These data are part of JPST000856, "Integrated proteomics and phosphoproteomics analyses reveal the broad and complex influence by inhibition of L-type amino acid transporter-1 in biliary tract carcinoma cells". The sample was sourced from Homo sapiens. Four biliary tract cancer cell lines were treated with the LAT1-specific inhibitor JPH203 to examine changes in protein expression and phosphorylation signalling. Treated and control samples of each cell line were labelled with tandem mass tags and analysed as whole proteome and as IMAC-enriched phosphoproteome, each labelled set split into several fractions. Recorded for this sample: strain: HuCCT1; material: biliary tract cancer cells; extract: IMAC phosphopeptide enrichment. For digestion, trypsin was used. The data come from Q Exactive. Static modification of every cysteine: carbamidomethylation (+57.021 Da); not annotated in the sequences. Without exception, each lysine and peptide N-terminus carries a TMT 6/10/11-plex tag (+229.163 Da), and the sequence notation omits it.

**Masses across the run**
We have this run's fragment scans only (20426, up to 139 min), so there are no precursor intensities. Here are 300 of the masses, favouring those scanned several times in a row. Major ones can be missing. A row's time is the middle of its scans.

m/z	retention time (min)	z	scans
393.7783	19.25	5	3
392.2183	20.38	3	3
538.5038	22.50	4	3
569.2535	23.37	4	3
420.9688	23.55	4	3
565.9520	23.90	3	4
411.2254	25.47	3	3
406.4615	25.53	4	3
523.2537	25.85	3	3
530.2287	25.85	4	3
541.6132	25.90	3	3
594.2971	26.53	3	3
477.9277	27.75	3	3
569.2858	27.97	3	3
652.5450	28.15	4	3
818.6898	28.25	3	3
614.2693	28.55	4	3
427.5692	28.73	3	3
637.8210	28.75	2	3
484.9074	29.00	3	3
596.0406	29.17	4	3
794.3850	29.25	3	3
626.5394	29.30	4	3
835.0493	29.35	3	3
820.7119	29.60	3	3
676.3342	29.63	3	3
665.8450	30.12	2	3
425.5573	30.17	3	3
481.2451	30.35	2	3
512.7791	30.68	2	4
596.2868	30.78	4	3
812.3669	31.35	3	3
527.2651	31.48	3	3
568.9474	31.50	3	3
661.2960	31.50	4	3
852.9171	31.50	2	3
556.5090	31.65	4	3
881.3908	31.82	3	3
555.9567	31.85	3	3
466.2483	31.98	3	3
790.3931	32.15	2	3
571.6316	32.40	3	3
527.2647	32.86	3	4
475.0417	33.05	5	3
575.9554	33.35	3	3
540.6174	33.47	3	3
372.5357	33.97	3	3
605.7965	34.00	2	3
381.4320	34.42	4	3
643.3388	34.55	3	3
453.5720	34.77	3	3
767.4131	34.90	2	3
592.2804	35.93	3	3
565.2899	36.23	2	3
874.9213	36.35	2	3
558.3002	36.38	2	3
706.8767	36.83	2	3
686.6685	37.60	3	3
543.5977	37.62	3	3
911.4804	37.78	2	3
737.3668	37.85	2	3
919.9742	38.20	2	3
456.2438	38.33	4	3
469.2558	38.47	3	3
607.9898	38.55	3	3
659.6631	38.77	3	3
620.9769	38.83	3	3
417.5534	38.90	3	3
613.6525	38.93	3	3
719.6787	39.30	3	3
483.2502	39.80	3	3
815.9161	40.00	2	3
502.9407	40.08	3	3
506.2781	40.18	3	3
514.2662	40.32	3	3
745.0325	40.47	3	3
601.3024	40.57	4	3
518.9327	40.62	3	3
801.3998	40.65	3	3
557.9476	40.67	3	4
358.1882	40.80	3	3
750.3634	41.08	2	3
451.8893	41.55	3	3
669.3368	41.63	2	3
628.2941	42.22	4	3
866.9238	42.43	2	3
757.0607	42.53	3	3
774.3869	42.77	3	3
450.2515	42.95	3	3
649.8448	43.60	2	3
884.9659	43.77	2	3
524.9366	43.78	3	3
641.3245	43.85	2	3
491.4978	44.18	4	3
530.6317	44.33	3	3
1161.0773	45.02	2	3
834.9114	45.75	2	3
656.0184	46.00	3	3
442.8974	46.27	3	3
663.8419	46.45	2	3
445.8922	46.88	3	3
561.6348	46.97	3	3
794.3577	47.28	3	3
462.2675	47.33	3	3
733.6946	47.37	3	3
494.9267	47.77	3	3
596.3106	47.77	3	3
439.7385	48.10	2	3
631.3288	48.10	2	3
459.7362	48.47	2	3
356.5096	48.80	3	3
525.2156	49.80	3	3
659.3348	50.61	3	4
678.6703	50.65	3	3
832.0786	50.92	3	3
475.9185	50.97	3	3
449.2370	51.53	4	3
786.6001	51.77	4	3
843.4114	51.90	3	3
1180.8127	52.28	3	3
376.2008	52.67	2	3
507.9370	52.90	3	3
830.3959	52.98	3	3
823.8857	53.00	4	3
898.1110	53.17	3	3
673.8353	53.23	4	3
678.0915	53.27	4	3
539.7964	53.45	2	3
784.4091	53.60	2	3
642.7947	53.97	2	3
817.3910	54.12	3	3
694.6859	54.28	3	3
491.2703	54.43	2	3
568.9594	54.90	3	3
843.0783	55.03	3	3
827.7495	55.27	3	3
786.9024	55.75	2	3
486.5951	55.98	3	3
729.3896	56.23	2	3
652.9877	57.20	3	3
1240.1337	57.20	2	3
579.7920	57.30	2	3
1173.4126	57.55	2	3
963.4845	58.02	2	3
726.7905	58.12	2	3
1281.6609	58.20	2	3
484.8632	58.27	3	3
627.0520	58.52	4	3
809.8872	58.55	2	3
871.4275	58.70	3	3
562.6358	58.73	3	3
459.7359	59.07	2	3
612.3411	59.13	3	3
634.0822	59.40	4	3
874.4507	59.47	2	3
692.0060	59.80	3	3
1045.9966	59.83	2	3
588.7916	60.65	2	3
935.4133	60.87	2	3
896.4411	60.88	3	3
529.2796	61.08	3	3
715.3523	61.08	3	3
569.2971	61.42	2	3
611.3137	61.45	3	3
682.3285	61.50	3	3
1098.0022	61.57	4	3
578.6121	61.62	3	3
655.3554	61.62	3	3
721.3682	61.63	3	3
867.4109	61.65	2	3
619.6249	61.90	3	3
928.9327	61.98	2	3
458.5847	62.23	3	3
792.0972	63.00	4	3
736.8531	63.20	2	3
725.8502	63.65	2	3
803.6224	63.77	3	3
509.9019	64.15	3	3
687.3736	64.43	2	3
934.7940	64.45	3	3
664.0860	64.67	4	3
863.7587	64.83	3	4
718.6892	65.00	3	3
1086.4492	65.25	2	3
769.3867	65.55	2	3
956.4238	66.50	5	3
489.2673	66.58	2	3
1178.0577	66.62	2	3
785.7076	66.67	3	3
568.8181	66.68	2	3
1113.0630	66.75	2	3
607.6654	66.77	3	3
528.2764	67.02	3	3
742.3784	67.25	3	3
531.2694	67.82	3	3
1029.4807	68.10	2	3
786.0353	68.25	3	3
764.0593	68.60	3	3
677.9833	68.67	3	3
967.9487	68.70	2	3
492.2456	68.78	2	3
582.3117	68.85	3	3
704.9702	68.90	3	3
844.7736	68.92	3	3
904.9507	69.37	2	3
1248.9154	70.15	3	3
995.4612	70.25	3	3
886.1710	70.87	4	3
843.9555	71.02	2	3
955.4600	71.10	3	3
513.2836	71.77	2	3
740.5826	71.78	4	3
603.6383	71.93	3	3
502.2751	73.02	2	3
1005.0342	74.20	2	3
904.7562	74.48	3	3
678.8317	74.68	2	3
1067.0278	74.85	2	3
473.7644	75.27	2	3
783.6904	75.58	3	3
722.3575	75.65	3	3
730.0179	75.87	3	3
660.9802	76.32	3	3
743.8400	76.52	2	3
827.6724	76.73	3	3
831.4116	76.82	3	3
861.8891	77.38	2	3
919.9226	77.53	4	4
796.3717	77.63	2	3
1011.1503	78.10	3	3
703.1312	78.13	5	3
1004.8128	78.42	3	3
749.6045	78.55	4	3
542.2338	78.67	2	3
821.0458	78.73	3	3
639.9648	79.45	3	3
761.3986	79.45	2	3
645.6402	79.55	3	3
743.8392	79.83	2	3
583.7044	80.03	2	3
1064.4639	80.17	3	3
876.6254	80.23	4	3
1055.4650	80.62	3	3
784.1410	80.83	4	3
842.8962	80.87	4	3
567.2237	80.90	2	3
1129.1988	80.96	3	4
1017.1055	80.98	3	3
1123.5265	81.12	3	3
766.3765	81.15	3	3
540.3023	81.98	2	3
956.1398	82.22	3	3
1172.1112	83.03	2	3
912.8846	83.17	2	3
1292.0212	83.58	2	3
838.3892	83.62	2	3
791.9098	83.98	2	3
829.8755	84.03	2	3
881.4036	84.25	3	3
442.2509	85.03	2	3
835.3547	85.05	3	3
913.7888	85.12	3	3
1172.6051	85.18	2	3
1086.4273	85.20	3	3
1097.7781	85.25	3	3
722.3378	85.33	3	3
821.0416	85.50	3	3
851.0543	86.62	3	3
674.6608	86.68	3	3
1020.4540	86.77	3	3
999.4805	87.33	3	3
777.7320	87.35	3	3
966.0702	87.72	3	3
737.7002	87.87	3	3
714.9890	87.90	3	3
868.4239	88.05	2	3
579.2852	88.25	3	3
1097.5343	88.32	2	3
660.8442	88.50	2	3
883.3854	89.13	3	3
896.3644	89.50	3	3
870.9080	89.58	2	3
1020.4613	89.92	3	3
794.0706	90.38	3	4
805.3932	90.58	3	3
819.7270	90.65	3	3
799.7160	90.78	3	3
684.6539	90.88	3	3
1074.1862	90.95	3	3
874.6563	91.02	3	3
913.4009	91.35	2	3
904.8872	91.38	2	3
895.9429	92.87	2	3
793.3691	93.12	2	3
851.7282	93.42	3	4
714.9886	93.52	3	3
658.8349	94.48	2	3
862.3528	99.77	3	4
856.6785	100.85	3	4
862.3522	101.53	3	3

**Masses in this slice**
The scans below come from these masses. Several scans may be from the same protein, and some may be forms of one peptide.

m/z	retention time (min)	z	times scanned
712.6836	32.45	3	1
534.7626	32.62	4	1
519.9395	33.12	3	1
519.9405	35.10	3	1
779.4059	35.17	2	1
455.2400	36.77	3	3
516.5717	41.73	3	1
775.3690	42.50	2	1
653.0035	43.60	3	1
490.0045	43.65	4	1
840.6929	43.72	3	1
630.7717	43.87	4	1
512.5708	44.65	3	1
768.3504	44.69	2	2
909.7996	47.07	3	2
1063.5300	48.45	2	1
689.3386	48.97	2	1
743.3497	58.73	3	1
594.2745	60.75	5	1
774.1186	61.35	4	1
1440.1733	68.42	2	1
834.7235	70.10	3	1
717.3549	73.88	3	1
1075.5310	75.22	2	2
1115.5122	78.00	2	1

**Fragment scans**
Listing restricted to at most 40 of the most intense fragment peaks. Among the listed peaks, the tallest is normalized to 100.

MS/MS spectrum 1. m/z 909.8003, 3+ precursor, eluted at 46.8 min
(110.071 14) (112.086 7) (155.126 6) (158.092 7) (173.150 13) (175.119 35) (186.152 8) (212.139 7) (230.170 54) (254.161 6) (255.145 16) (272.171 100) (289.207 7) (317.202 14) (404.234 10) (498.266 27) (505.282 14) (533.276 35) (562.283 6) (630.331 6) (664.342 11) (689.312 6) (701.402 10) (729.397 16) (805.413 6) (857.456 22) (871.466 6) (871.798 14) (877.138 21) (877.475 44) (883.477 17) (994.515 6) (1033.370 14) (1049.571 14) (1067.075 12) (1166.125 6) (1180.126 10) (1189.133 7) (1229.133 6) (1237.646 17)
Explained peaks: 110.07 -> imm H | 112.09 -> imm R-NH3 | 158.09 -> y1-NH3 | 175.12 -> y1 | 230.17 -> cleaved tag | 254.16 -> y2-H2O | 255.15 -> y2-NH3 | 272.17 -> y2 | 289.21 -> a1 | 317.20 -> b1 | 404.23 -> b2 | 498.27 -> y4 | 505.28 -> a3 | 533.28 -> b3 | 562.28 -> b8(2+) | 630.33 -> b4 | 664.34 -> y6-H3PO4 | 701.40 -> a5 | 729.40 -> b5 | 857.46 -> b6 | 877.14 -> precursor-H3PO4(3+) | 877.48 -> precursor-H3PO4(3+) 13C | 994.52 -> b7
ID: SSEPVQHEESIRKPS(+79.97)PEPR - fairly high, 95%
Source protein: Tight junction protein 2 (TJP2, Q9UDY2)

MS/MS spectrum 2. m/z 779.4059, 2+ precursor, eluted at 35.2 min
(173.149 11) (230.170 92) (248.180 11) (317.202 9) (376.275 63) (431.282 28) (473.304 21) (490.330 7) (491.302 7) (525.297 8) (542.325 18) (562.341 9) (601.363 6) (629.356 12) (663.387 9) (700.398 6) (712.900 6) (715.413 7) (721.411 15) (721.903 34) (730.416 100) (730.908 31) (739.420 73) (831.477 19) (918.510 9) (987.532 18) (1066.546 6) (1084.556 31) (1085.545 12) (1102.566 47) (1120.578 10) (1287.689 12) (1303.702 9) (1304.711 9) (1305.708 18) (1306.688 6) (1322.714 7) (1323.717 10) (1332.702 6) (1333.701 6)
Explained peaks: 230.17 -> cleaved tag | 317.20 -> b1 | 376.28 -> y1 | 473.30 -> b2 | 491.30 -> y2 | 542.33 -> b3-H3PO4 | 562.34 -> y3 | 629.36 -> b4-H3PO4 | 663.39 -> y4 | 730.42 -> precursor-H3PO4(2+) | 831.48 -> y6 | 918.51 -> y7 | 987.53 -> y8-H3PO4 | 1084.56 -> b9-H3PO4
ID: SRS(+79.97)SPATADK - medium, 80% / SRSS(+79.97)PATADK - very low, 20%
Same sequence; the site is what is uncertain.
Source protein: Protein Shroom3 (SHROOM3, Q8TF72)

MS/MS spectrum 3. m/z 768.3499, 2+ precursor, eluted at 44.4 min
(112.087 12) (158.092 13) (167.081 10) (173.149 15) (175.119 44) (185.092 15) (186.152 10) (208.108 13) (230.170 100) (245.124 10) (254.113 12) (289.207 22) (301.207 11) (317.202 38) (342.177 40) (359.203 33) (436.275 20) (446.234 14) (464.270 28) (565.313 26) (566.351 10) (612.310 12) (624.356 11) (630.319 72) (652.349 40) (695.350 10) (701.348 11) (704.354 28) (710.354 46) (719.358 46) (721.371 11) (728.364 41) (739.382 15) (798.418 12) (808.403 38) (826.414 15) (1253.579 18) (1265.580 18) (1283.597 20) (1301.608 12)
Explained peaks: 112.09 -> imm R-NH3 | 158.09 -> y1-NH3 | 167.08 -> internal PS-H2O | 175.12 -> y1 | 185.09 -> internal PS | 230.17 -> cleaved tag | 245.12 -> y2-NH3 | 289.21 -> a1 | 317.20 -> b1 | 342.18 -> y3-NH3 | 359.20 -> y3 | 436.28 -> a2 | 446.23 -> y4 | 464.27 -> b2 | 565.31 -> b3 | 612.31 -> y6-H2O | 624.36 -> a4 | 630.32 -> y6 | 652.35 -> b4 | 719.36 -> precursor-H3PO4(2+) | 721.37 -> b5-H2O | 739.38 -> b5 | 808.40 -> b6-H3PO4
ID: SFTSSS(+79.97)PSSPSR - medium, 75% / SFTSSSPS(+79.97)SPSR - very low, 20%
Same sequence; the site is what is uncertain.
Source protein: Isoform 9 of Sorbin and SH3 domain-containing protein 2 (SORBS2, O94875-9) (or a close relative)

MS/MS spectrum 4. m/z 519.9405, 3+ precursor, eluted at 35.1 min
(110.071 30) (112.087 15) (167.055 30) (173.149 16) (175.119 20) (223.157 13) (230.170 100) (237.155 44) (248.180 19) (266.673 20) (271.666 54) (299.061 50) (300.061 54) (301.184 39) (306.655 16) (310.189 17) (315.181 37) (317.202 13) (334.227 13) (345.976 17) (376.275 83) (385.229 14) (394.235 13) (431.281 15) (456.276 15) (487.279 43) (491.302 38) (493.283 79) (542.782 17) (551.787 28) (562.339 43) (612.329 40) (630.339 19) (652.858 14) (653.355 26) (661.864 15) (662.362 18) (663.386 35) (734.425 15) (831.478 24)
Explained peaks: 112.09 -> imm R-NH3 | 230.17 -> cleaved tag | 237.16 -> b2(2+) | 271.67 -> b3-H3PO4(2+) | 315.18 -> b4-H3PO4(2+) | 317.20 -> b1 | 376.28 -> y1 | 456.28 -> b2-NH3 | 487.28 -> precursor-H3PO4(3+) | 491.30 -> y2 | 542.78 -> b9-H3PO4(2+) | 562.34 -> y3 | 663.39 -> y4 | 734.43 -> y5 | 831.48 -> y6
ID: SRS(+79.97)SPATADK - medium, 70% / SRSS(+79.97)PATADK - very low, 25%
Same sequence; the site is what is uncertain.
Source protein: Protein Shroom3 (SHROOM3, Q8TF72)

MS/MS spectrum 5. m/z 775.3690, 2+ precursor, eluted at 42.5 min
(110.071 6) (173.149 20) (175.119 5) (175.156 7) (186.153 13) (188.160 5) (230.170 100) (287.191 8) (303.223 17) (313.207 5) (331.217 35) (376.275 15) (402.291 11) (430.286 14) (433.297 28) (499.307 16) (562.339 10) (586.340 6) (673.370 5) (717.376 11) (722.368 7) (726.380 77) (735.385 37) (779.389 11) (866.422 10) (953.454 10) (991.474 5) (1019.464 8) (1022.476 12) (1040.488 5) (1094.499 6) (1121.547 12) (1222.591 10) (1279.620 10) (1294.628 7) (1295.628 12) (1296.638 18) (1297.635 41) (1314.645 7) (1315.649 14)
Explained peaks: 230.17 -> cleaved tag | 303.22 -> a1 | 331.22 -> b1 | 376.28 -> y1 | 402.29 -> a2 | 430.29 -> b2 | 433.30 -> y2 | 499.31 -> b3-H3PO4 | 562.34 -> y3 | 586.34 -> b4-H3PO4 | 673.37 -> b5-H3PO4 | 722.37 -> y4 | 726.38 -> precursor-H3PO4(2+) | 779.39 -> y5 | 866.42 -> y6 | 953.45 -> y7 | 1019.46 -> b8-H3PO4 | 1022.48 -> y8-H3PO4 | 1121.55 -> y9-H3PO4
ID: TVS(+79.97)SSGCEGK - high, 98%
Source protein: Protein Shroom3 (SHROOM3, Q8TF72)

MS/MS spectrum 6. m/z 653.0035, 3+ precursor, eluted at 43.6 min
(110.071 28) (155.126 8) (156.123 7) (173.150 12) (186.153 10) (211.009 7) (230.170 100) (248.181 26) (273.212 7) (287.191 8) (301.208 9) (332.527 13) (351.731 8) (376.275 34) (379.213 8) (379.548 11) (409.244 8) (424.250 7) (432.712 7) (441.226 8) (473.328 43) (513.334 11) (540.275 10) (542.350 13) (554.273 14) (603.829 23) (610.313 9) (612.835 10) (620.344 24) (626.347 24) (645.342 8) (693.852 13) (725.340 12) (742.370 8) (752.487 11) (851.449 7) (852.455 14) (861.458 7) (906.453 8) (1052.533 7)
Explained peaks: 110.07 -> imm H | 230.17 -> cleaved tag | 287.19 -> b1 | 376.28 -> y1 | 424.25 -> b2 | 432.71 -> b6-NH3(2+) | 441.23 -> b6(2+) | 473.33 -> y2 | 542.35 -> y3-H3PO4 | 554.27 -> b8(2+) | 610.31 -> b4 | 620.34 -> precursor-H3PO4(3+) | 693.85 -> b11-H3PO4(2+) | 725.34 -> b5 | 752.49 -> y5-H3PO4
ID: GHGEDRPEPLS(+79.97)PK - high, 99%
Source protein: Opioid growth factor receptor (OGFR, Q9NZT2)

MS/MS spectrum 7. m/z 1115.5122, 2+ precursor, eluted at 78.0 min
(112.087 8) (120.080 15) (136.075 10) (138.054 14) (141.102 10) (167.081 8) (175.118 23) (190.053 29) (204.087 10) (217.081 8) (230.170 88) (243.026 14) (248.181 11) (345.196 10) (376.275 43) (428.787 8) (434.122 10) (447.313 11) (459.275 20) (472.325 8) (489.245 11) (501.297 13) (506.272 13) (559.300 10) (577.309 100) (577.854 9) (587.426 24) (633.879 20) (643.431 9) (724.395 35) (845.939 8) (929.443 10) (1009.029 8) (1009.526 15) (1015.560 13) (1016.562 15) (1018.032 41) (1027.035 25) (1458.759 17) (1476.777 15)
Explained peaks: 112.09 -> imm R-NH3 | 120.08 -> imm F | 175.12 -> y1 | 230.17 -> cleaved tag | 345.20 -> b1 | 489.25 -> y4-NH3 | 501.30 -> b2 | 506.27 -> y4 | 559.30 -> y5-H2O | 577.31 -> y5 | 724.40 -> b5-H3PO4 | 1015.56 -> y9 | 1016.56 -> y9 13C
ID: DRPGS(+79.97)PES(+79.97)PLLDAPFSR - fairly high, 90%
Source protein: Protein Shroom3 (SHROOM3, Q8TF72)

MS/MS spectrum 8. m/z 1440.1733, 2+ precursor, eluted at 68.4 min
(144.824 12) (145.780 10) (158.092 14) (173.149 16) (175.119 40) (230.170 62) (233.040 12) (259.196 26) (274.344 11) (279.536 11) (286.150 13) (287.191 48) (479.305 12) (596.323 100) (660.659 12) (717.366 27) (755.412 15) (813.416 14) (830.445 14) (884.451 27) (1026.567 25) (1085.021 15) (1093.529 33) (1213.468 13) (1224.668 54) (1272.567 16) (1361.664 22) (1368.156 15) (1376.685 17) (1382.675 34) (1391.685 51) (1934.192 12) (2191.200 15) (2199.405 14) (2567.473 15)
Explained peaks: 158.09 -> y1-NH3 | 175.12 -> y1 | 230.17 -> cleaved tag | 259.20 -> a1 | 286.15 -> y3-NH3 | 287.19 -> b1 | 596.32 -> b4 | 717.37 -> y9 | 755.41 -> y16(2+) | 813.42 -> y10-NH3 | 830.45 -> y10 | 884.45 -> y18(2+) | 1026.57 -> y12 | 1093.53 -> y22-H3PO4(2+) | 1224.67 -> y14 | 1272.57 -> b10-H3PO4
ID: GPPDFSS(+79.97)DEEREPTPVLGSGAAAAGR - low, 55% / GPPDFS(+79.97)SDEEREPTPVLGSGAAAAGR - very low, 35%
Same sequence; the site is what is uncertain.
Source protein: Lamina-associated polypeptide 2, isoforms beta/gamma (TMPO, P42167)

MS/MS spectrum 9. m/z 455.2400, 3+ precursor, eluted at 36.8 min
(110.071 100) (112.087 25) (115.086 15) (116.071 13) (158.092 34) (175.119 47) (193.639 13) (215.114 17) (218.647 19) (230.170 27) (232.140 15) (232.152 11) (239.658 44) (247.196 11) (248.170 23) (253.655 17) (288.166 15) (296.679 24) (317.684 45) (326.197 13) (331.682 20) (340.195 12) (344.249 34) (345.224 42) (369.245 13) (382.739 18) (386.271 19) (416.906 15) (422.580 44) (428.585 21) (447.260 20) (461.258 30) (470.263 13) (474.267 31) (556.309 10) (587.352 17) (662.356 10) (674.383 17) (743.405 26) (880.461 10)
Explained peaks: 110.07 -> imm H | 112.09 -> imm R-NH3 | 158.09 -> y1-NH3 | 175.12 -> y1 | 193.64 -> b1(2+) | 215.11 -> y2-NH3 | 230.17 -> cleaved tag | 232.14 -> y2 | 253.66 -> b2-NH3(2+) | 296.68 -> b3-H3PO4(2+) | 340.20 -> b4-H3PO4(2+) | 345.22 -> y3 | 386.27 -> b1 | 422.58 -> precursor-H3PO4(3+) | 461.26 -> b6-H3PO4(2+) | 474.27 -> y4 | 587.35 -> y5 | 674.38 -> y6 | 743.41 -> y7-H3PO4 | 880.46 -> y8-H3PO4
ID: RHS(+79.97)SLELGR - high, 98%
Source protein: Protein Shroom3 (SHROOM3, Q8TF72)

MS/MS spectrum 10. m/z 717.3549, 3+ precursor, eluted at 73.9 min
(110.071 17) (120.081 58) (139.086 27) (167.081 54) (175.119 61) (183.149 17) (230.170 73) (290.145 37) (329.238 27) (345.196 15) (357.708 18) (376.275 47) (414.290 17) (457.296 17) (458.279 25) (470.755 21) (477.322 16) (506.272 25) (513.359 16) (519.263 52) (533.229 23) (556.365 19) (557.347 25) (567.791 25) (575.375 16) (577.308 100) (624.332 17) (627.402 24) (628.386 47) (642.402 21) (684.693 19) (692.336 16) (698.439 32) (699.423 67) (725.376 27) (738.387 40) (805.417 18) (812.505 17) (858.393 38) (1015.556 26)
Against scan 7, this peptide measures about 79.97 Da lighter. The peaks in common include scan 7's b1, y1, y4, y5 and y9.
Explained peaks: 120.08 -> imm F | 175.12 -> y1 | 230.17 -> cleaved tag | 345.20 -> b1 | 506.27 -> y4 | 519.26 -> b8-H3PO4(2+) | 567.79 -> b9-H3PO4(2+) | 577.31 -> y5 | 624.33 -> b10-H3PO4(2+) | 684.69 -> precursor-H3PO4(3+) | 692.34 -> y6 | 725.38 -> b5-NH3 | 738.39 -> b12-H3PO4(2+) | 805.42 -> y7 | 1015.56 -> y9
ID: DRPGSPES(+79.97)PLLDAPFSR - fairly high, 95% / DRPGS(+79.97)PESPLLDAPFSR - very low, 5%
Same sequence; the site is what is uncertain.
Source protein: Protein Shroom3 (SHROOM3, Q8TF72)

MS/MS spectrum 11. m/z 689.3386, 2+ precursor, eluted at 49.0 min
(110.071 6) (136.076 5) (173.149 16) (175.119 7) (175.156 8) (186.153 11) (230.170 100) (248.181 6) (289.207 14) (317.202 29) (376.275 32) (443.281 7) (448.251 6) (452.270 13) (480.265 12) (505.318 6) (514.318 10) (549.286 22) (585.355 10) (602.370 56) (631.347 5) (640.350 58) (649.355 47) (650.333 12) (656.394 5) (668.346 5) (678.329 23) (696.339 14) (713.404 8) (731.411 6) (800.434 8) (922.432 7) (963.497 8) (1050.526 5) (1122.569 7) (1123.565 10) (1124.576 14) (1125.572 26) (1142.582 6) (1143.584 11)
Explained peaks: 136.08 -> imm Y | 230.17 -> cleaved tag | 289.21 -> a1 | 317.20 -> b1 | 376.28 -> y1 | 452.27 -> a2 | 480.27 -> b2 | 505.32 -> y2 | 549.29 -> b3-H3PO4 | 602.37 -> y3 | 640.35 -> precursor-H3PO4(2+) | 678.33 -> b4-H3PO4 | 713.40 -> y4-H2O | 731.41 -> y4 | 800.43 -> y5-H3PO4 | 963.50 -> y6-H3PO4
ID: SYS(+79.97)EPEK - high, 99%
Source protein: Protein Shroom3 (SHROOM3, Q8TF72) (or a close relative)

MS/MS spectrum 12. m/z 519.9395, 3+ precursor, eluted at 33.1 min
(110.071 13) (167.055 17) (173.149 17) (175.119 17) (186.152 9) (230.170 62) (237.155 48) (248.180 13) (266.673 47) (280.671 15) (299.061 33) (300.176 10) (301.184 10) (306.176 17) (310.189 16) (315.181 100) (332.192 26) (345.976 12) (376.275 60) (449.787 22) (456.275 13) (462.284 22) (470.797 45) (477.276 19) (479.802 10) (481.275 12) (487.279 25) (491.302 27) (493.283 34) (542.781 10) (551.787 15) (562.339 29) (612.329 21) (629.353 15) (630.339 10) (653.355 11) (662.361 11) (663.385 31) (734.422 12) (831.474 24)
Explained peaks: 230.17 -> cleaved tag | 237.16 -> b2(2+) | 280.67 -> b3(2+) | 315.18 -> b4-H3PO4(2+) | 376.28 -> y1 | 456.28 -> b2-NH3 | 487.28 -> precursor-H3PO4(3+) | 491.30 -> y2 | 542.78 -> b9-H3PO4(2+) | 562.34 -> y3 | 629.35 -> b4-H3PO4 | 663.39 -> y4 | 734.42 -> y5 | 831.47 -> y6
ID: SRSS(+79.97)PATADK - fairly high, 95%
Source protein: Protein Shroom3 (SHROOM3, Q8TF72)

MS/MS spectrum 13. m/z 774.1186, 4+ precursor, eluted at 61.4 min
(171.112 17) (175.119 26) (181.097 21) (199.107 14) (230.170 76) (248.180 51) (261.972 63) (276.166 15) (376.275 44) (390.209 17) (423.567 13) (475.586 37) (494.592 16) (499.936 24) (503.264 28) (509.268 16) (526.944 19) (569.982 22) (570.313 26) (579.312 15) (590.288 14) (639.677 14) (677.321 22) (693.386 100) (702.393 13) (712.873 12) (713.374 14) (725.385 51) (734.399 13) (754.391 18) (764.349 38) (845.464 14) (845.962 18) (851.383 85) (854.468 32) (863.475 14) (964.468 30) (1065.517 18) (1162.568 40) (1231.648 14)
Explained peaks: 175.12 -> y1 | 230.17 -> cleaved tag | 276.17 -> y2 | 390.21 -> y3 | 590.29 -> y5 | 677.32 -> y6 | 764.35 -> y7 | 851.38 -> y8 | 964.47 -> y9 | 1065.52 -> y10 | 1162.57 -> y11
ID: LREQGTESRSS(+79.97)T(+79.97)PLPTISSSAENTR - very low, 15% / LREQGTESRS(+79.97)ST(+79.97)PLPTISSSAENTR - very low, 15% / LREQGT(+79.97)ESRSST(+79.97)PLPTISSSAENTR - very low, 15% / LREQGTES(+79.97)RSST(+79.97)PLPTISSSAENTR - very low, 15%
Same sequence; the site is what is uncertain.
Source protein: Lamina-associated polypeptide 2, isoforms beta/gamma (TMPO, P42167), if the peptide is right

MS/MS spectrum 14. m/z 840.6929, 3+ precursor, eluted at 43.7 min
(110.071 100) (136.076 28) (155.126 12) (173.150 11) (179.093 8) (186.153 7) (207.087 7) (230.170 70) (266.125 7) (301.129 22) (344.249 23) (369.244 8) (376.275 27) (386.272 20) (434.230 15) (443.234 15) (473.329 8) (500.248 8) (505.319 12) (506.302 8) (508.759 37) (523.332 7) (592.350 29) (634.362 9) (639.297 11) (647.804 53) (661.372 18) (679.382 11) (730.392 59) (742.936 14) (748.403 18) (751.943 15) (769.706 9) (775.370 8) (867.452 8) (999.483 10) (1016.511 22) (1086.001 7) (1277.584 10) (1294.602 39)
Explained peaks: 110.07 -> imm H | 136.08 -> imm Y | 230.17 -> cleaved tag | 266.13 -> internal HQ | 376.28 -> y1 | 386.27 -> b1 | 443.23 -> y6-H3PO4(2+) | 500.25 -> b6-NH3(2+) | 505.32 -> y2 | 506.30 -> b2-NH3 | 508.76 -> b6(2+) | 523.33 -> b2 | 592.35 -> y3 | 634.36 -> b3-NH3 | 639.30 -> b8-NH3(2+) | 647.80 -> b8(2+) | 661.37 -> y4-H2O | 679.38 -> y4 | 748.40 -> y5-H3PO4 | 999.48 -> b6-NH3 | 1016.51 -> b6 | 1277.58 -> b8-NH3 | 1294.60 -> b8
ID: RHQYSDYDY(+79.97)HS(+79.97)SSEK - medium, 65% / RHQYSDYDY(+79.97)HSS(+79.97)SEK - very low, 30%
Same sequence; the site is what is uncertain.
Source protein: Tight junction protein 2 (TJP2, Q9UDY2)

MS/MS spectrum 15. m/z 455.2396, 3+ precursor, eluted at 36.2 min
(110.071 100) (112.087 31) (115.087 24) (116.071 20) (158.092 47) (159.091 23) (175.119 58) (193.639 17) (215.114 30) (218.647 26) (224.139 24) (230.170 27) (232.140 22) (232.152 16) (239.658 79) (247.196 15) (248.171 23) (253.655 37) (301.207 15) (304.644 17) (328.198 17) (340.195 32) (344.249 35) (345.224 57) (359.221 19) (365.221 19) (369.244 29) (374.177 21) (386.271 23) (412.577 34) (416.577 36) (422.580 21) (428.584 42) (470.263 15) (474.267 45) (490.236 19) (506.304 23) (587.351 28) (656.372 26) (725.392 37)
The same precursor as scan 9. A modification may sit on another residue here, which would move the fragments between the two sites. Recurring here: that scan's b1, b1(2+), y1, y2, y3, y4 and y5.
Explained peaks: 110.07 -> imm H | 112.09 -> imm R-NH3 | 158.09 -> y1-NH3 | 175.12 -> y1 | 193.64 -> b1(2+) | 215.11 -> y2-NH3 | 230.17 -> cleaved tag | 232.14 -> y2 | 253.66 -> b2-NH3(2+) | 328.20 -> y3-NH3 | 340.20 -> b4-H3PO4(2+) | 345.22 -> y3 | 386.27 -> b1 | 422.58 -> precursor-H3PO4(3+) | 474.27 -> y4 | 506.30 -> b2-NH3 | 587.35 -> y5 | 656.37 -> y6-H3PO4
ID: RHSS(+79.97)LELGR - fairly high, 95%
Source protein: Protein Shroom3 (SHROOM3, Q8TF72)

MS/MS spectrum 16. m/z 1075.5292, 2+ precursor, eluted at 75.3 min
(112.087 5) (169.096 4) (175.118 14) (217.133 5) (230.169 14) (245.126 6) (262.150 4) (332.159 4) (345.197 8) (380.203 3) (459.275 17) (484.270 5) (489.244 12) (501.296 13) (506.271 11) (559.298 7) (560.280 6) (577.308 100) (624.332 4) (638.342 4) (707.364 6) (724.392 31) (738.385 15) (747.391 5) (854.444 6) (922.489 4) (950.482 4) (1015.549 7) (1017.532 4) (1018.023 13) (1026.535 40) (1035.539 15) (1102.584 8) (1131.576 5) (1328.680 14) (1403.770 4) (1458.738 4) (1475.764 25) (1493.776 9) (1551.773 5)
The same neutral mass as scan 10, in a different charge state. A modification may sit on another residue here, which would move the fragments between the two sites. The peaks in common include scan 10's b1, y1, y4, y5 and y9.
Explained peaks: 112.09 -> imm R-NH3 | 169.10 -> internal AP | 175.12 -> y1 | 230.17 -> cleaved tag | 245.13 -> y2-NH3 | 262.15 -> y2 | 332.16 -> internal PFS | 345.20 -> b1 | 484.27 -> b2-NH3 | 489.24 -> y4-NH3 | 501.30 -> b2 | 506.27 -> y4 | 559.30 -> y5-H2O | 560.28 -> y5-NH3 | 577.31 -> y5 | 624.33 -> b10-H3PO4(2+) | 638.34 -> b4-NH3 | 724.39 -> b5-H3PO4 | 738.39 -> b12-H3PO4(2+) | 854.44 -> y16-H3PO4(2+) | 950.48 -> b7-H3PO4 | 1015.55 -> y9 | 1026.54 -> precursor-H3PO4(2+) | 1102.58 -> y10 | 1328.68 -> y12 | 1475.76 -> b12-H3PO4 | 1551.77 -> y15-H3PO4
ID: DRPGS(+79.97)PESPLLDAPFSR - high, 99%
Source protein: Protein Shroom3 (SHROOM3, Q8TF72)

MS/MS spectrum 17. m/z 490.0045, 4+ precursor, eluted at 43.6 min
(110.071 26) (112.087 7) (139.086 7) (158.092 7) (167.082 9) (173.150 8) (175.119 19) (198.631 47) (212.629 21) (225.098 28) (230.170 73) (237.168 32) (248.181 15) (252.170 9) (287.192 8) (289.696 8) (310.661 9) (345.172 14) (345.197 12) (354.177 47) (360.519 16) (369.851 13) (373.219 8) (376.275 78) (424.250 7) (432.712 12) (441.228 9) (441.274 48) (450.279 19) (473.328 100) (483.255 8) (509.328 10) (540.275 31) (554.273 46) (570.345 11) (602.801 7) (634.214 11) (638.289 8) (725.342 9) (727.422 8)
The same neutral mass as scan 6, in a different charge state and at about the same time. The peaks in common include that scan's b1, b2, b5, b6(2+), b8(2+), y1 and y2.
Explained peaks: 110.07 -> imm H | 112.09 -> imm R-NH3 | 212.63 -> b2(2+) | 230.17 -> cleaved tag | 237.17 -> y2(2+) | 287.19 -> b1 | 369.85 -> b8(3+) | 376.28 -> y1 | 424.25 -> b2 | 432.71 -> b6-NH3(2+) | 441.23 -> b6(2+) | 473.33 -> y2 | 554.27 -> b8(2+) | 602.80 -> b9(2+) | 725.34 -> b5
ID: GHGEDRPEPLS(+79.97)PK - high, 99%
Source protein: Opioid growth factor receptor (OGFR, Q9NZT2)

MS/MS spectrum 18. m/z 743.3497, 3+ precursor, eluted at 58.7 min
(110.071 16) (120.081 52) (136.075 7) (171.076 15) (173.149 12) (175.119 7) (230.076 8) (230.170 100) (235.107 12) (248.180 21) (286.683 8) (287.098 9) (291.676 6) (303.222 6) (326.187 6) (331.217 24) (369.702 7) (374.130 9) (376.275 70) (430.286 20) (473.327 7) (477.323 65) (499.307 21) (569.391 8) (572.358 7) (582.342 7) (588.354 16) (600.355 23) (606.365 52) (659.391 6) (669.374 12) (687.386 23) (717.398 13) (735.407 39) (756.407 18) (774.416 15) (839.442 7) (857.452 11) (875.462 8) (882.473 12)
Explained peaks: 120.08 -> imm F | 230.08 -> internal ND | 230.17 -> cleaved tag | 287.10 -> internal GND | 303.22 -> a1 | 331.22 -> b1 | 374.13 -> internal SGND | 376.28 -> y1 | 430.29 -> b2 | 477.32 -> y2 | 499.31 -> b3-H3PO4 | 588.35 -> y3-H2O | 600.36 -> b4-H3PO4 | 606.37 -> y3 | 687.39 -> b5-H3PO4 | 717.40 -> y4-H2O | 735.41 -> y4 | 774.42 -> b6-H3PO4 | 875.46 -> b7-H3PO4 | 882.47 -> y5
ID: TVS(+79.97)TSSTSGNDFEETK - medium, 70% / TVST(+79.97)SSTSGNDFEETK - very low, 10% / TVSTS(+79.97)STSGNDFEETK - very low, 10%
Same sequence; the site is what is uncertain.
Source protein: Protein Shroom3 (SHROOM3, Q8TF72)

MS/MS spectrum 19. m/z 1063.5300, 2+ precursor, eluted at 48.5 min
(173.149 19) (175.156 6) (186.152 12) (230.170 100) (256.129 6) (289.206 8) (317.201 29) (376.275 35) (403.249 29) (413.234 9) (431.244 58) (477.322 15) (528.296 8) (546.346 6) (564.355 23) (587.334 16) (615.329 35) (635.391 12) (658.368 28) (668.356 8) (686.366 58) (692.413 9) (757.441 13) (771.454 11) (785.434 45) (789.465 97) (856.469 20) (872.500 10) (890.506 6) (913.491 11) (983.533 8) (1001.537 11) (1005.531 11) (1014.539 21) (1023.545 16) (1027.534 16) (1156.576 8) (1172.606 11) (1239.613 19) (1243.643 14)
Explained peaks: 230.17 -> cleaved tag | 256.13 -> internal PSA | 289.21 -> a1 | 317.20 -> b1 | 376.28 -> y1 | 403.25 -> a2 | 413.23 -> b2-H2O | 431.24 -> b2 | 477.32 -> y2 | 528.30 -> b3 | 546.35 -> y3-H2O | 564.36 -> y3 | 587.33 -> a4 | 615.33 -> b4 | 635.39 -> y4 | 658.37 -> a5 | 668.36 -> b5-H2O | 686.37 -> b5 | 692.41 -> y5 | 757.44 -> a6 | 771.45 -> y6-H2O | 785.43 -> b6 | 789.47 -> y6 | 856.47 -> b7 | 872.50 -> y7-H3PO4 | 913.49 -> b8 | 1001.54 -> y8-H3PO4 | 1014.54 -> precursor-H3PO4(2+) | 1027.53 -> b9 | 1156.58 -> b10 | 1172.61 -> y10-H3PO4 | 1239.61 -> b11-H3PO4 | 1243.64 -> y11-H3PO4
ID: SNPSAVAGNET(+79.97)PGASTK - high, 99%
Source protein: Tight junction protein 2 (TJP2, Q9UDY2)

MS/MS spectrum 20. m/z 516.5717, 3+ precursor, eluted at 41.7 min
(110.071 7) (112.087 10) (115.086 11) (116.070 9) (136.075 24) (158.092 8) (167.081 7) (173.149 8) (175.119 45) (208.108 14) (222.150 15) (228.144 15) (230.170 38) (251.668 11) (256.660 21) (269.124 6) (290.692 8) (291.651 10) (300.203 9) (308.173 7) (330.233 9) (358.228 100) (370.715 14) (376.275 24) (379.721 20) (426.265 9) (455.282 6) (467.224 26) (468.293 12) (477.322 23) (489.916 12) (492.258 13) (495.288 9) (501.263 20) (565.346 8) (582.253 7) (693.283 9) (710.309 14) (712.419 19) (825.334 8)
Explained peaks: 112.09 -> imm R-NH3 | 136.08 -> imm Y | 158.09 -> y1-NH3 | 175.12 -> y1 | 222.15 -> b2(2+) | 230.17 -> cleaved tag | 256.66 -> b3-H3PO4(2+) | 370.72 -> b5-H3PO4(2+) | 426.27 -> b2-NH3 | 467.22 -> y3 | 492.26 -> b7-H3PO4(2+) | 582.25 -> y4 | 693.28 -> y5-NH3 | 710.31 -> y5 | 825.33 -> y6
ID: GRS(+79.97)IDQDYER - high, 99%
Source protein: Tight junction protein 2 (TJP2, Q9UDY2)

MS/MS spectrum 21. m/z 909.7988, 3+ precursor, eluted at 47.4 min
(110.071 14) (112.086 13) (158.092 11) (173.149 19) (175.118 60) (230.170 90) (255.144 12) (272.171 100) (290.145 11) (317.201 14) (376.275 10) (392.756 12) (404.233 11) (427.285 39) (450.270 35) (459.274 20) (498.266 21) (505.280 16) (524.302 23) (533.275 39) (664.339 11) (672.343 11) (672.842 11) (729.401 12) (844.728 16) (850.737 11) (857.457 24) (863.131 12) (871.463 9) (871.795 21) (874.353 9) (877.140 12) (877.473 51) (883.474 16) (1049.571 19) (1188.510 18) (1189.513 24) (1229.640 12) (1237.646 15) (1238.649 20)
The same precursor as scan 1. The peaks in common include scan 1's b1, b2, b3, b5, b6, y1, y2 and y4.
Explained peaks: 110.07 -> imm H | 112.09 -> imm R-NH3 | 158.09 -> y1-NH3 | 175.12 -> y1 | 230.17 -> cleaved tag | 255.14 -> y2-NH3 | 272.17 -> y2 | 317.20 -> b1 | 404.23 -> b2 | 498.27 -> y4 | 505.28 -> a3 | 533.28 -> b3 | 664.34 -> y6-H3PO4 | 729.40 -> b5 | 857.46 -> b6 | 877.14 -> precursor-H3PO4(3+)
ID: SSEPVQHEESIRKPS(+79.97)PEPR - fairly high, 95% / SSEPVQHEES(+79.97)IRKPSPEPR - very low, 5%
Same sequence; the site is what is uncertain.
Source protein: Tight junction protein 2 (TJP2, Q9UDY2)

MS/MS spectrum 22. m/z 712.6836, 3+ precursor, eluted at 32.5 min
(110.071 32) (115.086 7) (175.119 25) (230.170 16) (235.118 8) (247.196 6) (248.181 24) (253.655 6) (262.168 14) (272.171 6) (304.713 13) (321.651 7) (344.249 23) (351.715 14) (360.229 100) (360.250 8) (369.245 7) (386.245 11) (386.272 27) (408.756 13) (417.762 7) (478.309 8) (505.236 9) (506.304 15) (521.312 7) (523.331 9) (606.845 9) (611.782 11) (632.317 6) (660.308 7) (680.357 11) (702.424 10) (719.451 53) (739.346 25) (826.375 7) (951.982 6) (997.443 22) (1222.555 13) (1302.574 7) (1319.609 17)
Explained peaks: 110.07 -> imm H | 175.12 -> y1 | 230.17 -> cleaved tag | 235.12 -> internal PH | 253.66 -> b2-NH3(2+) | 262.17 -> b2(2+) | 321.65 -> y5(2+) | 360.23 -> b4-H3PO4(2+) | 386.27 -> b1 | 408.76 -> b5-H3PO4(2+) | 505.24 -> y4 | 506.30 -> b2-NH3 | 521.31 -> b7-H3PO4(2+) | 523.33 -> b2 | 606.85 -> b9-H3PO4(2+) | 611.78 -> y11(2+) | 660.31 -> y12(2+) | 719.45 -> b4-H3PO4 | 739.35 -> y6 | 826.38 -> y7 | 997.44 -> y9 | 1222.56 -> y11 | 1302.57 -> y12-NH3 | 1319.61 -> y12
ID: RHLT(+79.97)PPQGNSPHSNER - high, 99%
Source protein: Protein Shroom3 (SHROOM3, Q8TF72)

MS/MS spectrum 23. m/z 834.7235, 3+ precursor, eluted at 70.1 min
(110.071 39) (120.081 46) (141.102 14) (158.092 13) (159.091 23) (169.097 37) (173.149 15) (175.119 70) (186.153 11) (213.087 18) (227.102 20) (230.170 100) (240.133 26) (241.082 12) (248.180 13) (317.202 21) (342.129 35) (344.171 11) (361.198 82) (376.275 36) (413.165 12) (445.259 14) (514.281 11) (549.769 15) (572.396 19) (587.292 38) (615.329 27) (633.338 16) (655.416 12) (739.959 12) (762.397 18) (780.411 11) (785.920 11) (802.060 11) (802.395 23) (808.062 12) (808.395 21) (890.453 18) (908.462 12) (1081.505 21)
Explained peaks: 120.08 -> imm F | 158.09 -> y1-NH3 | 159.09 -> imm W | 175.12 -> y1 | 227.10 -> internal EP | 230.17 -> cleaved tag | 317.20 -> b1 | 344.17 -> y2-NH3 | 361.20 -> y2 | 445.26 -> b2 | 514.28 -> b3-H2O | 549.77 -> y8(2+) | 587.29 -> y4 | 615.33 -> b4-H2O | 633.34 -> b4 | 762.40 -> b5-H2O | 780.41 -> b5 | 802.06 -> precursor-H3PO4(3+) | 802.40 -> precursor-H3PO4(3+) 13C | 890.45 -> b6-H2O | 908.46 -> b6 | 1081.51 -> y8-NH3
ID: SQSTFQLS(+79.97)SEPEREPEWR - low, 60% / SQSTFQLSS(+79.97)EPEREPEWR - low, 40%
Same sequence; the site is what is uncertain.
Source protein: Protein Shroom3 (SHROOM3, Q8TF72)

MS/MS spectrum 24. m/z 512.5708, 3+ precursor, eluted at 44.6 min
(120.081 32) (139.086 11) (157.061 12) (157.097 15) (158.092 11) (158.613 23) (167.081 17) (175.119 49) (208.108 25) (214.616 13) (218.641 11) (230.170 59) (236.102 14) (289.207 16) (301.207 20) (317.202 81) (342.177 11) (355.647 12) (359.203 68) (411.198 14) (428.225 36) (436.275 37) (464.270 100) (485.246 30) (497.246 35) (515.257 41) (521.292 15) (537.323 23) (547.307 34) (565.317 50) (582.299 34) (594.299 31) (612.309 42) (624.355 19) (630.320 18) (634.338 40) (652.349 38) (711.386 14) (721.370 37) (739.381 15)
Explained peaks: 120.08 -> imm F | 158.09 -> y1-NH3 | 175.12 -> y1 | 214.62 -> y4-H3PO4(2+) | 230.17 -> cleaved tag | 289.21 -> a1 | 317.20 -> b1 | 342.18 -> y3-NH3 | 355.65 -> y6(2+) | 359.20 -> y3 | 428.23 -> y4-H3PO4 | 436.28 -> a2 | 464.27 -> b2 | 515.26 -> y5-H3PO4 | 537.32 -> a3 | 547.31 -> b3-H2O | 565.32 -> b3 | 612.31 -> y6-H3PO4 | 624.36 -> a4 | 634.34 -> b4-H2O | 652.35 -> b4 | 711.39 -> a5 | 721.37 -> b5-H2O | 739.38 -> b5
ID: SFTSSSPSS(+79.97)PSR - fairly high, 95%
Source protein: Isoform 9 of Sorbin and SH3 domain-containing protein 2 (SORBS2, O94875-9) (or a close relative)

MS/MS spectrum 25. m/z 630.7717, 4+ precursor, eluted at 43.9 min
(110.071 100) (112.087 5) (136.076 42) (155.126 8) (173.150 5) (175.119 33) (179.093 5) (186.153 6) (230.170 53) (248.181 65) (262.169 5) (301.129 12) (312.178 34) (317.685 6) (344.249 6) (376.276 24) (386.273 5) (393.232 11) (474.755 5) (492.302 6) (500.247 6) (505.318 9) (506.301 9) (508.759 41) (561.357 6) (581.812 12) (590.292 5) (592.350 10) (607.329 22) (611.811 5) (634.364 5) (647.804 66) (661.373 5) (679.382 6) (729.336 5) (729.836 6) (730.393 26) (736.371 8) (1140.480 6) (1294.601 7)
Explained peaks: 110.07 -> imm H | 112.09 -> imm R-NH3 | 136.08 -> imm Y | 230.17 -> cleaved tag | 262.17 -> b2(2+) | 301.13 -> internal YH | 317.69 -> b3-NH3(2+) | 376.28 -> y1 | 386.27 -> b1 | 500.25 -> b6-NH3(2+) | 505.32 -> y2 | 506.30 -> b2-NH3 | 508.76 -> b6(2+) | 590.29 -> b7(2+) | 592.35 -> y3 | 634.36 -> b3-NH3 | 647.80 -> b8(2+) | 661.37 -> y4-H3PO4 | 729.34 -> b9(2+) | 729.84 -> b9(2+) 13C | 1294.60 -> b8
ID: RHQYSDYDYHS(+79.97)S(+79.97)SEK - medium, 75% / RHQYSDYDY(+79.97)HS(+79.97)SSEK - very low, 15%
Same sequence; the site is what is uncertain.
Source protein: Tight junction protein 2 (TJP2, Q9UDY2)

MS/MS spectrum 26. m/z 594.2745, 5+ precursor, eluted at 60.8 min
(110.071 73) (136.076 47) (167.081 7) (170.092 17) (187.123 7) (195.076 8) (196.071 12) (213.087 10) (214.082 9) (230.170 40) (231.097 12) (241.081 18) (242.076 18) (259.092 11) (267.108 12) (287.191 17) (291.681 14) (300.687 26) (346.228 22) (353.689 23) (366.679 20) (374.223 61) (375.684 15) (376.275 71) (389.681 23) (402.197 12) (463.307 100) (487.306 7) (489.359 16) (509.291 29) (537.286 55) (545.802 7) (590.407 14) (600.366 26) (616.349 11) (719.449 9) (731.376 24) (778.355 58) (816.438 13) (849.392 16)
Explained peaks: 110.07 -> imm H | 136.08 -> imm Y | 230.17 -> cleaved tag | 231.10 -> internal EE-CO | 241.08 -> internal EE-H2O | 259.09 -> internal EE | 267.11 -> internal EH | 287.19 -> b1 | 291.68 -> y3-H2O(2+) | 300.69 -> y3(2+) | 346.23 -> a2 | 374.22 -> b2 | 376.28 -> y1 | 463.31 -> y2 | 509.29 -> a3 | 537.29 -> b3 | 600.37 -> y3 | 778.36 -> b6-H3PO4 | 816.44 -> y5 | 849.39 -> b7-H3PO4
ID: GSYGS(+79.97)DAEEEEYRQQLSEHSK - fairly high, 90%
Source protein: Tight junction protein 2 (TJP2, Q9UDY2)

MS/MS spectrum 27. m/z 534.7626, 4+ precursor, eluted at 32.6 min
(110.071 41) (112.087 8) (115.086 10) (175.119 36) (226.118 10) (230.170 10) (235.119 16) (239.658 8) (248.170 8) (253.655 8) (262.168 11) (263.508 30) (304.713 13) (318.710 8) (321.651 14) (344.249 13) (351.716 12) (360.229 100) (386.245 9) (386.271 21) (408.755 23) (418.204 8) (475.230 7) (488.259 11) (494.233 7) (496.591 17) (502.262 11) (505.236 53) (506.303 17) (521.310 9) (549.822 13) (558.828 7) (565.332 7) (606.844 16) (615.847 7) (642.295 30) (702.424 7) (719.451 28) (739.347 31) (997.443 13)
The same neutral mass as scan 22, in a different charge state and at about the same time. Recurring here: that scan's b1, b2(2+), y1, y4, y5(2+), y6 and y9.
Explained peaks: 110.07 -> imm H | 112.09 -> imm R-NH3 | 175.12 -> y1 | 226.12 -> internal PQ | 230.17 -> cleaved tag | 235.12 -> internal PH | 253.66 -> b2-NH3(2+) | 262.17 -> b2(2+) | 318.71 -> b3(2+) | 321.65 -> y5(2+) | 360.23 -> b4-H3PO4(2+) | 386.27 -> b1 | 408.76 -> b5-H3PO4(2+) | 418.20 -> y3 | 494.23 -> internal PPQGN | 505.24 -> y4 | 506.30 -> b2-NH3 | 521.31 -> b7-H3PO4(2+) | 549.82 -> b8-H3PO4(2+) | 606.84 -> b9-H3PO4(2+) | 642.30 -> y5 | 719.45 -> b4-H3PO4 | 739.35 -> y6 | 997.44 -> y9
ID: RHLT(+79.97)PPQGNSPHSNER - high, 99%
Source protein: Protein Shroom3 (SHROOM3, Q8TF72)

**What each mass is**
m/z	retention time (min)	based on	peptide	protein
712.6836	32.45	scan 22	RHLT(+79.97)PPQGNSPHSNER	SHROOM3
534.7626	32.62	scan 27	RHLT(+79.97)PPQGNSPHSNER	SHROOM3
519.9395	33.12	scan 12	SRSS(+79.97)PATADK	SHROOM3
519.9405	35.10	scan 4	SRS(+79.97)SPATADK (site uncertain)	SHROOM3
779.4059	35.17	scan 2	SRS(+79.97)SPATADK (site uncertain)	SHROOM3
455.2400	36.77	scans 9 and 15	RHS(+79.97)SLELGR	SHROOM3
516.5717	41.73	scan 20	GRS(+79.97)IDQDYER	TJP2
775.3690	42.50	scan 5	TVS(+79.97)SSGCEGK	SHROOM3
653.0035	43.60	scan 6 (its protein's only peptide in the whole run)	GHGEDRPEPLS(+79.97)PK	OGFR (rests on one peptide)
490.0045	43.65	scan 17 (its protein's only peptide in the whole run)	GHGEDRPEPLS(+79.97)PK	OGFR (rests on one peptide)
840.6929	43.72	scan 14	RHQYSDYDY(+79.97)HS(+79.97)SSEK (site uncertain)	TJP2
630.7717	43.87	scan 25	RHQYSDYDYHS(+79.97)S(+79.97)SEK (site uncertain)	TJP2
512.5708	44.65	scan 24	SFTSSSPSS(+79.97)PSR	SORBS2 (or a close relative)
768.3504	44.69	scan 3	SFTSSS(+79.97)PSSPSR (site uncertain)	SORBS2 (or a close relative)
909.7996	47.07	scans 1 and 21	SSEPVQHEESIRKPS(+79.97)PEPR	TJP2
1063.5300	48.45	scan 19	SNPSAVAGNET(+79.97)PGASTK	TJP2
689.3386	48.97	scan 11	SYS(+79.97)EPEK	SHROOM3 (or a close relative)
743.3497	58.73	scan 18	TVS(+79.97)TSSTSGNDFEETK (site uncertain)	SHROOM3
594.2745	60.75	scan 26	GSYGS(+79.97)DAEEEEYRQQLSEHSK	TJP2
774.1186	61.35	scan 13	LREQGTESRSS(+79.97)T(+79.97)PLPTISSSAENTR (only a guess)	TMPO, if the peptide is right
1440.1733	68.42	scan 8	GPPDFSS(+79.97)DEEREPTPVLGSGAAAAGR (site uncertain)	TMPO
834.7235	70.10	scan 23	SQSTFQLS(+79.97)SEPEREPEWR (site uncertain)	SHROOM3
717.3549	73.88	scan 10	DRPGSPES(+79.97)PLLDAPFSR (site uncertain)	SHROOM3
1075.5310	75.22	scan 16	DRPGS(+79.97)PESPLLDAPFSR	SHROOM3
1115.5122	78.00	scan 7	DRPGS(+79.97)PES(+79.97)PLLDAPFSR	SHROOM3

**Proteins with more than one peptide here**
- Scans 1, 14, 19, 20, 21, 25 and 26: 5 peptides of Tight junction protein 2 (TJP2, Q9UDY2). These scans cover residues 242-251, 420-434, 952-970, 1017-1033 and 1155-1175 of its 1190 residues.
- Scans 2, 4, 5, 7, 9, 10, 11, 12, 15, 16, 18, 22, 23 and 27: 8 peptides of Protein Shroom3 (SHROOM3, Q8TF72). These scans cover residues 573-588, 674-682, 814-829, 888-922, 1019-1025, 1240-1249 and 1723-1732 of its 1996 residues. 1 of the peptides could also come from a close relative.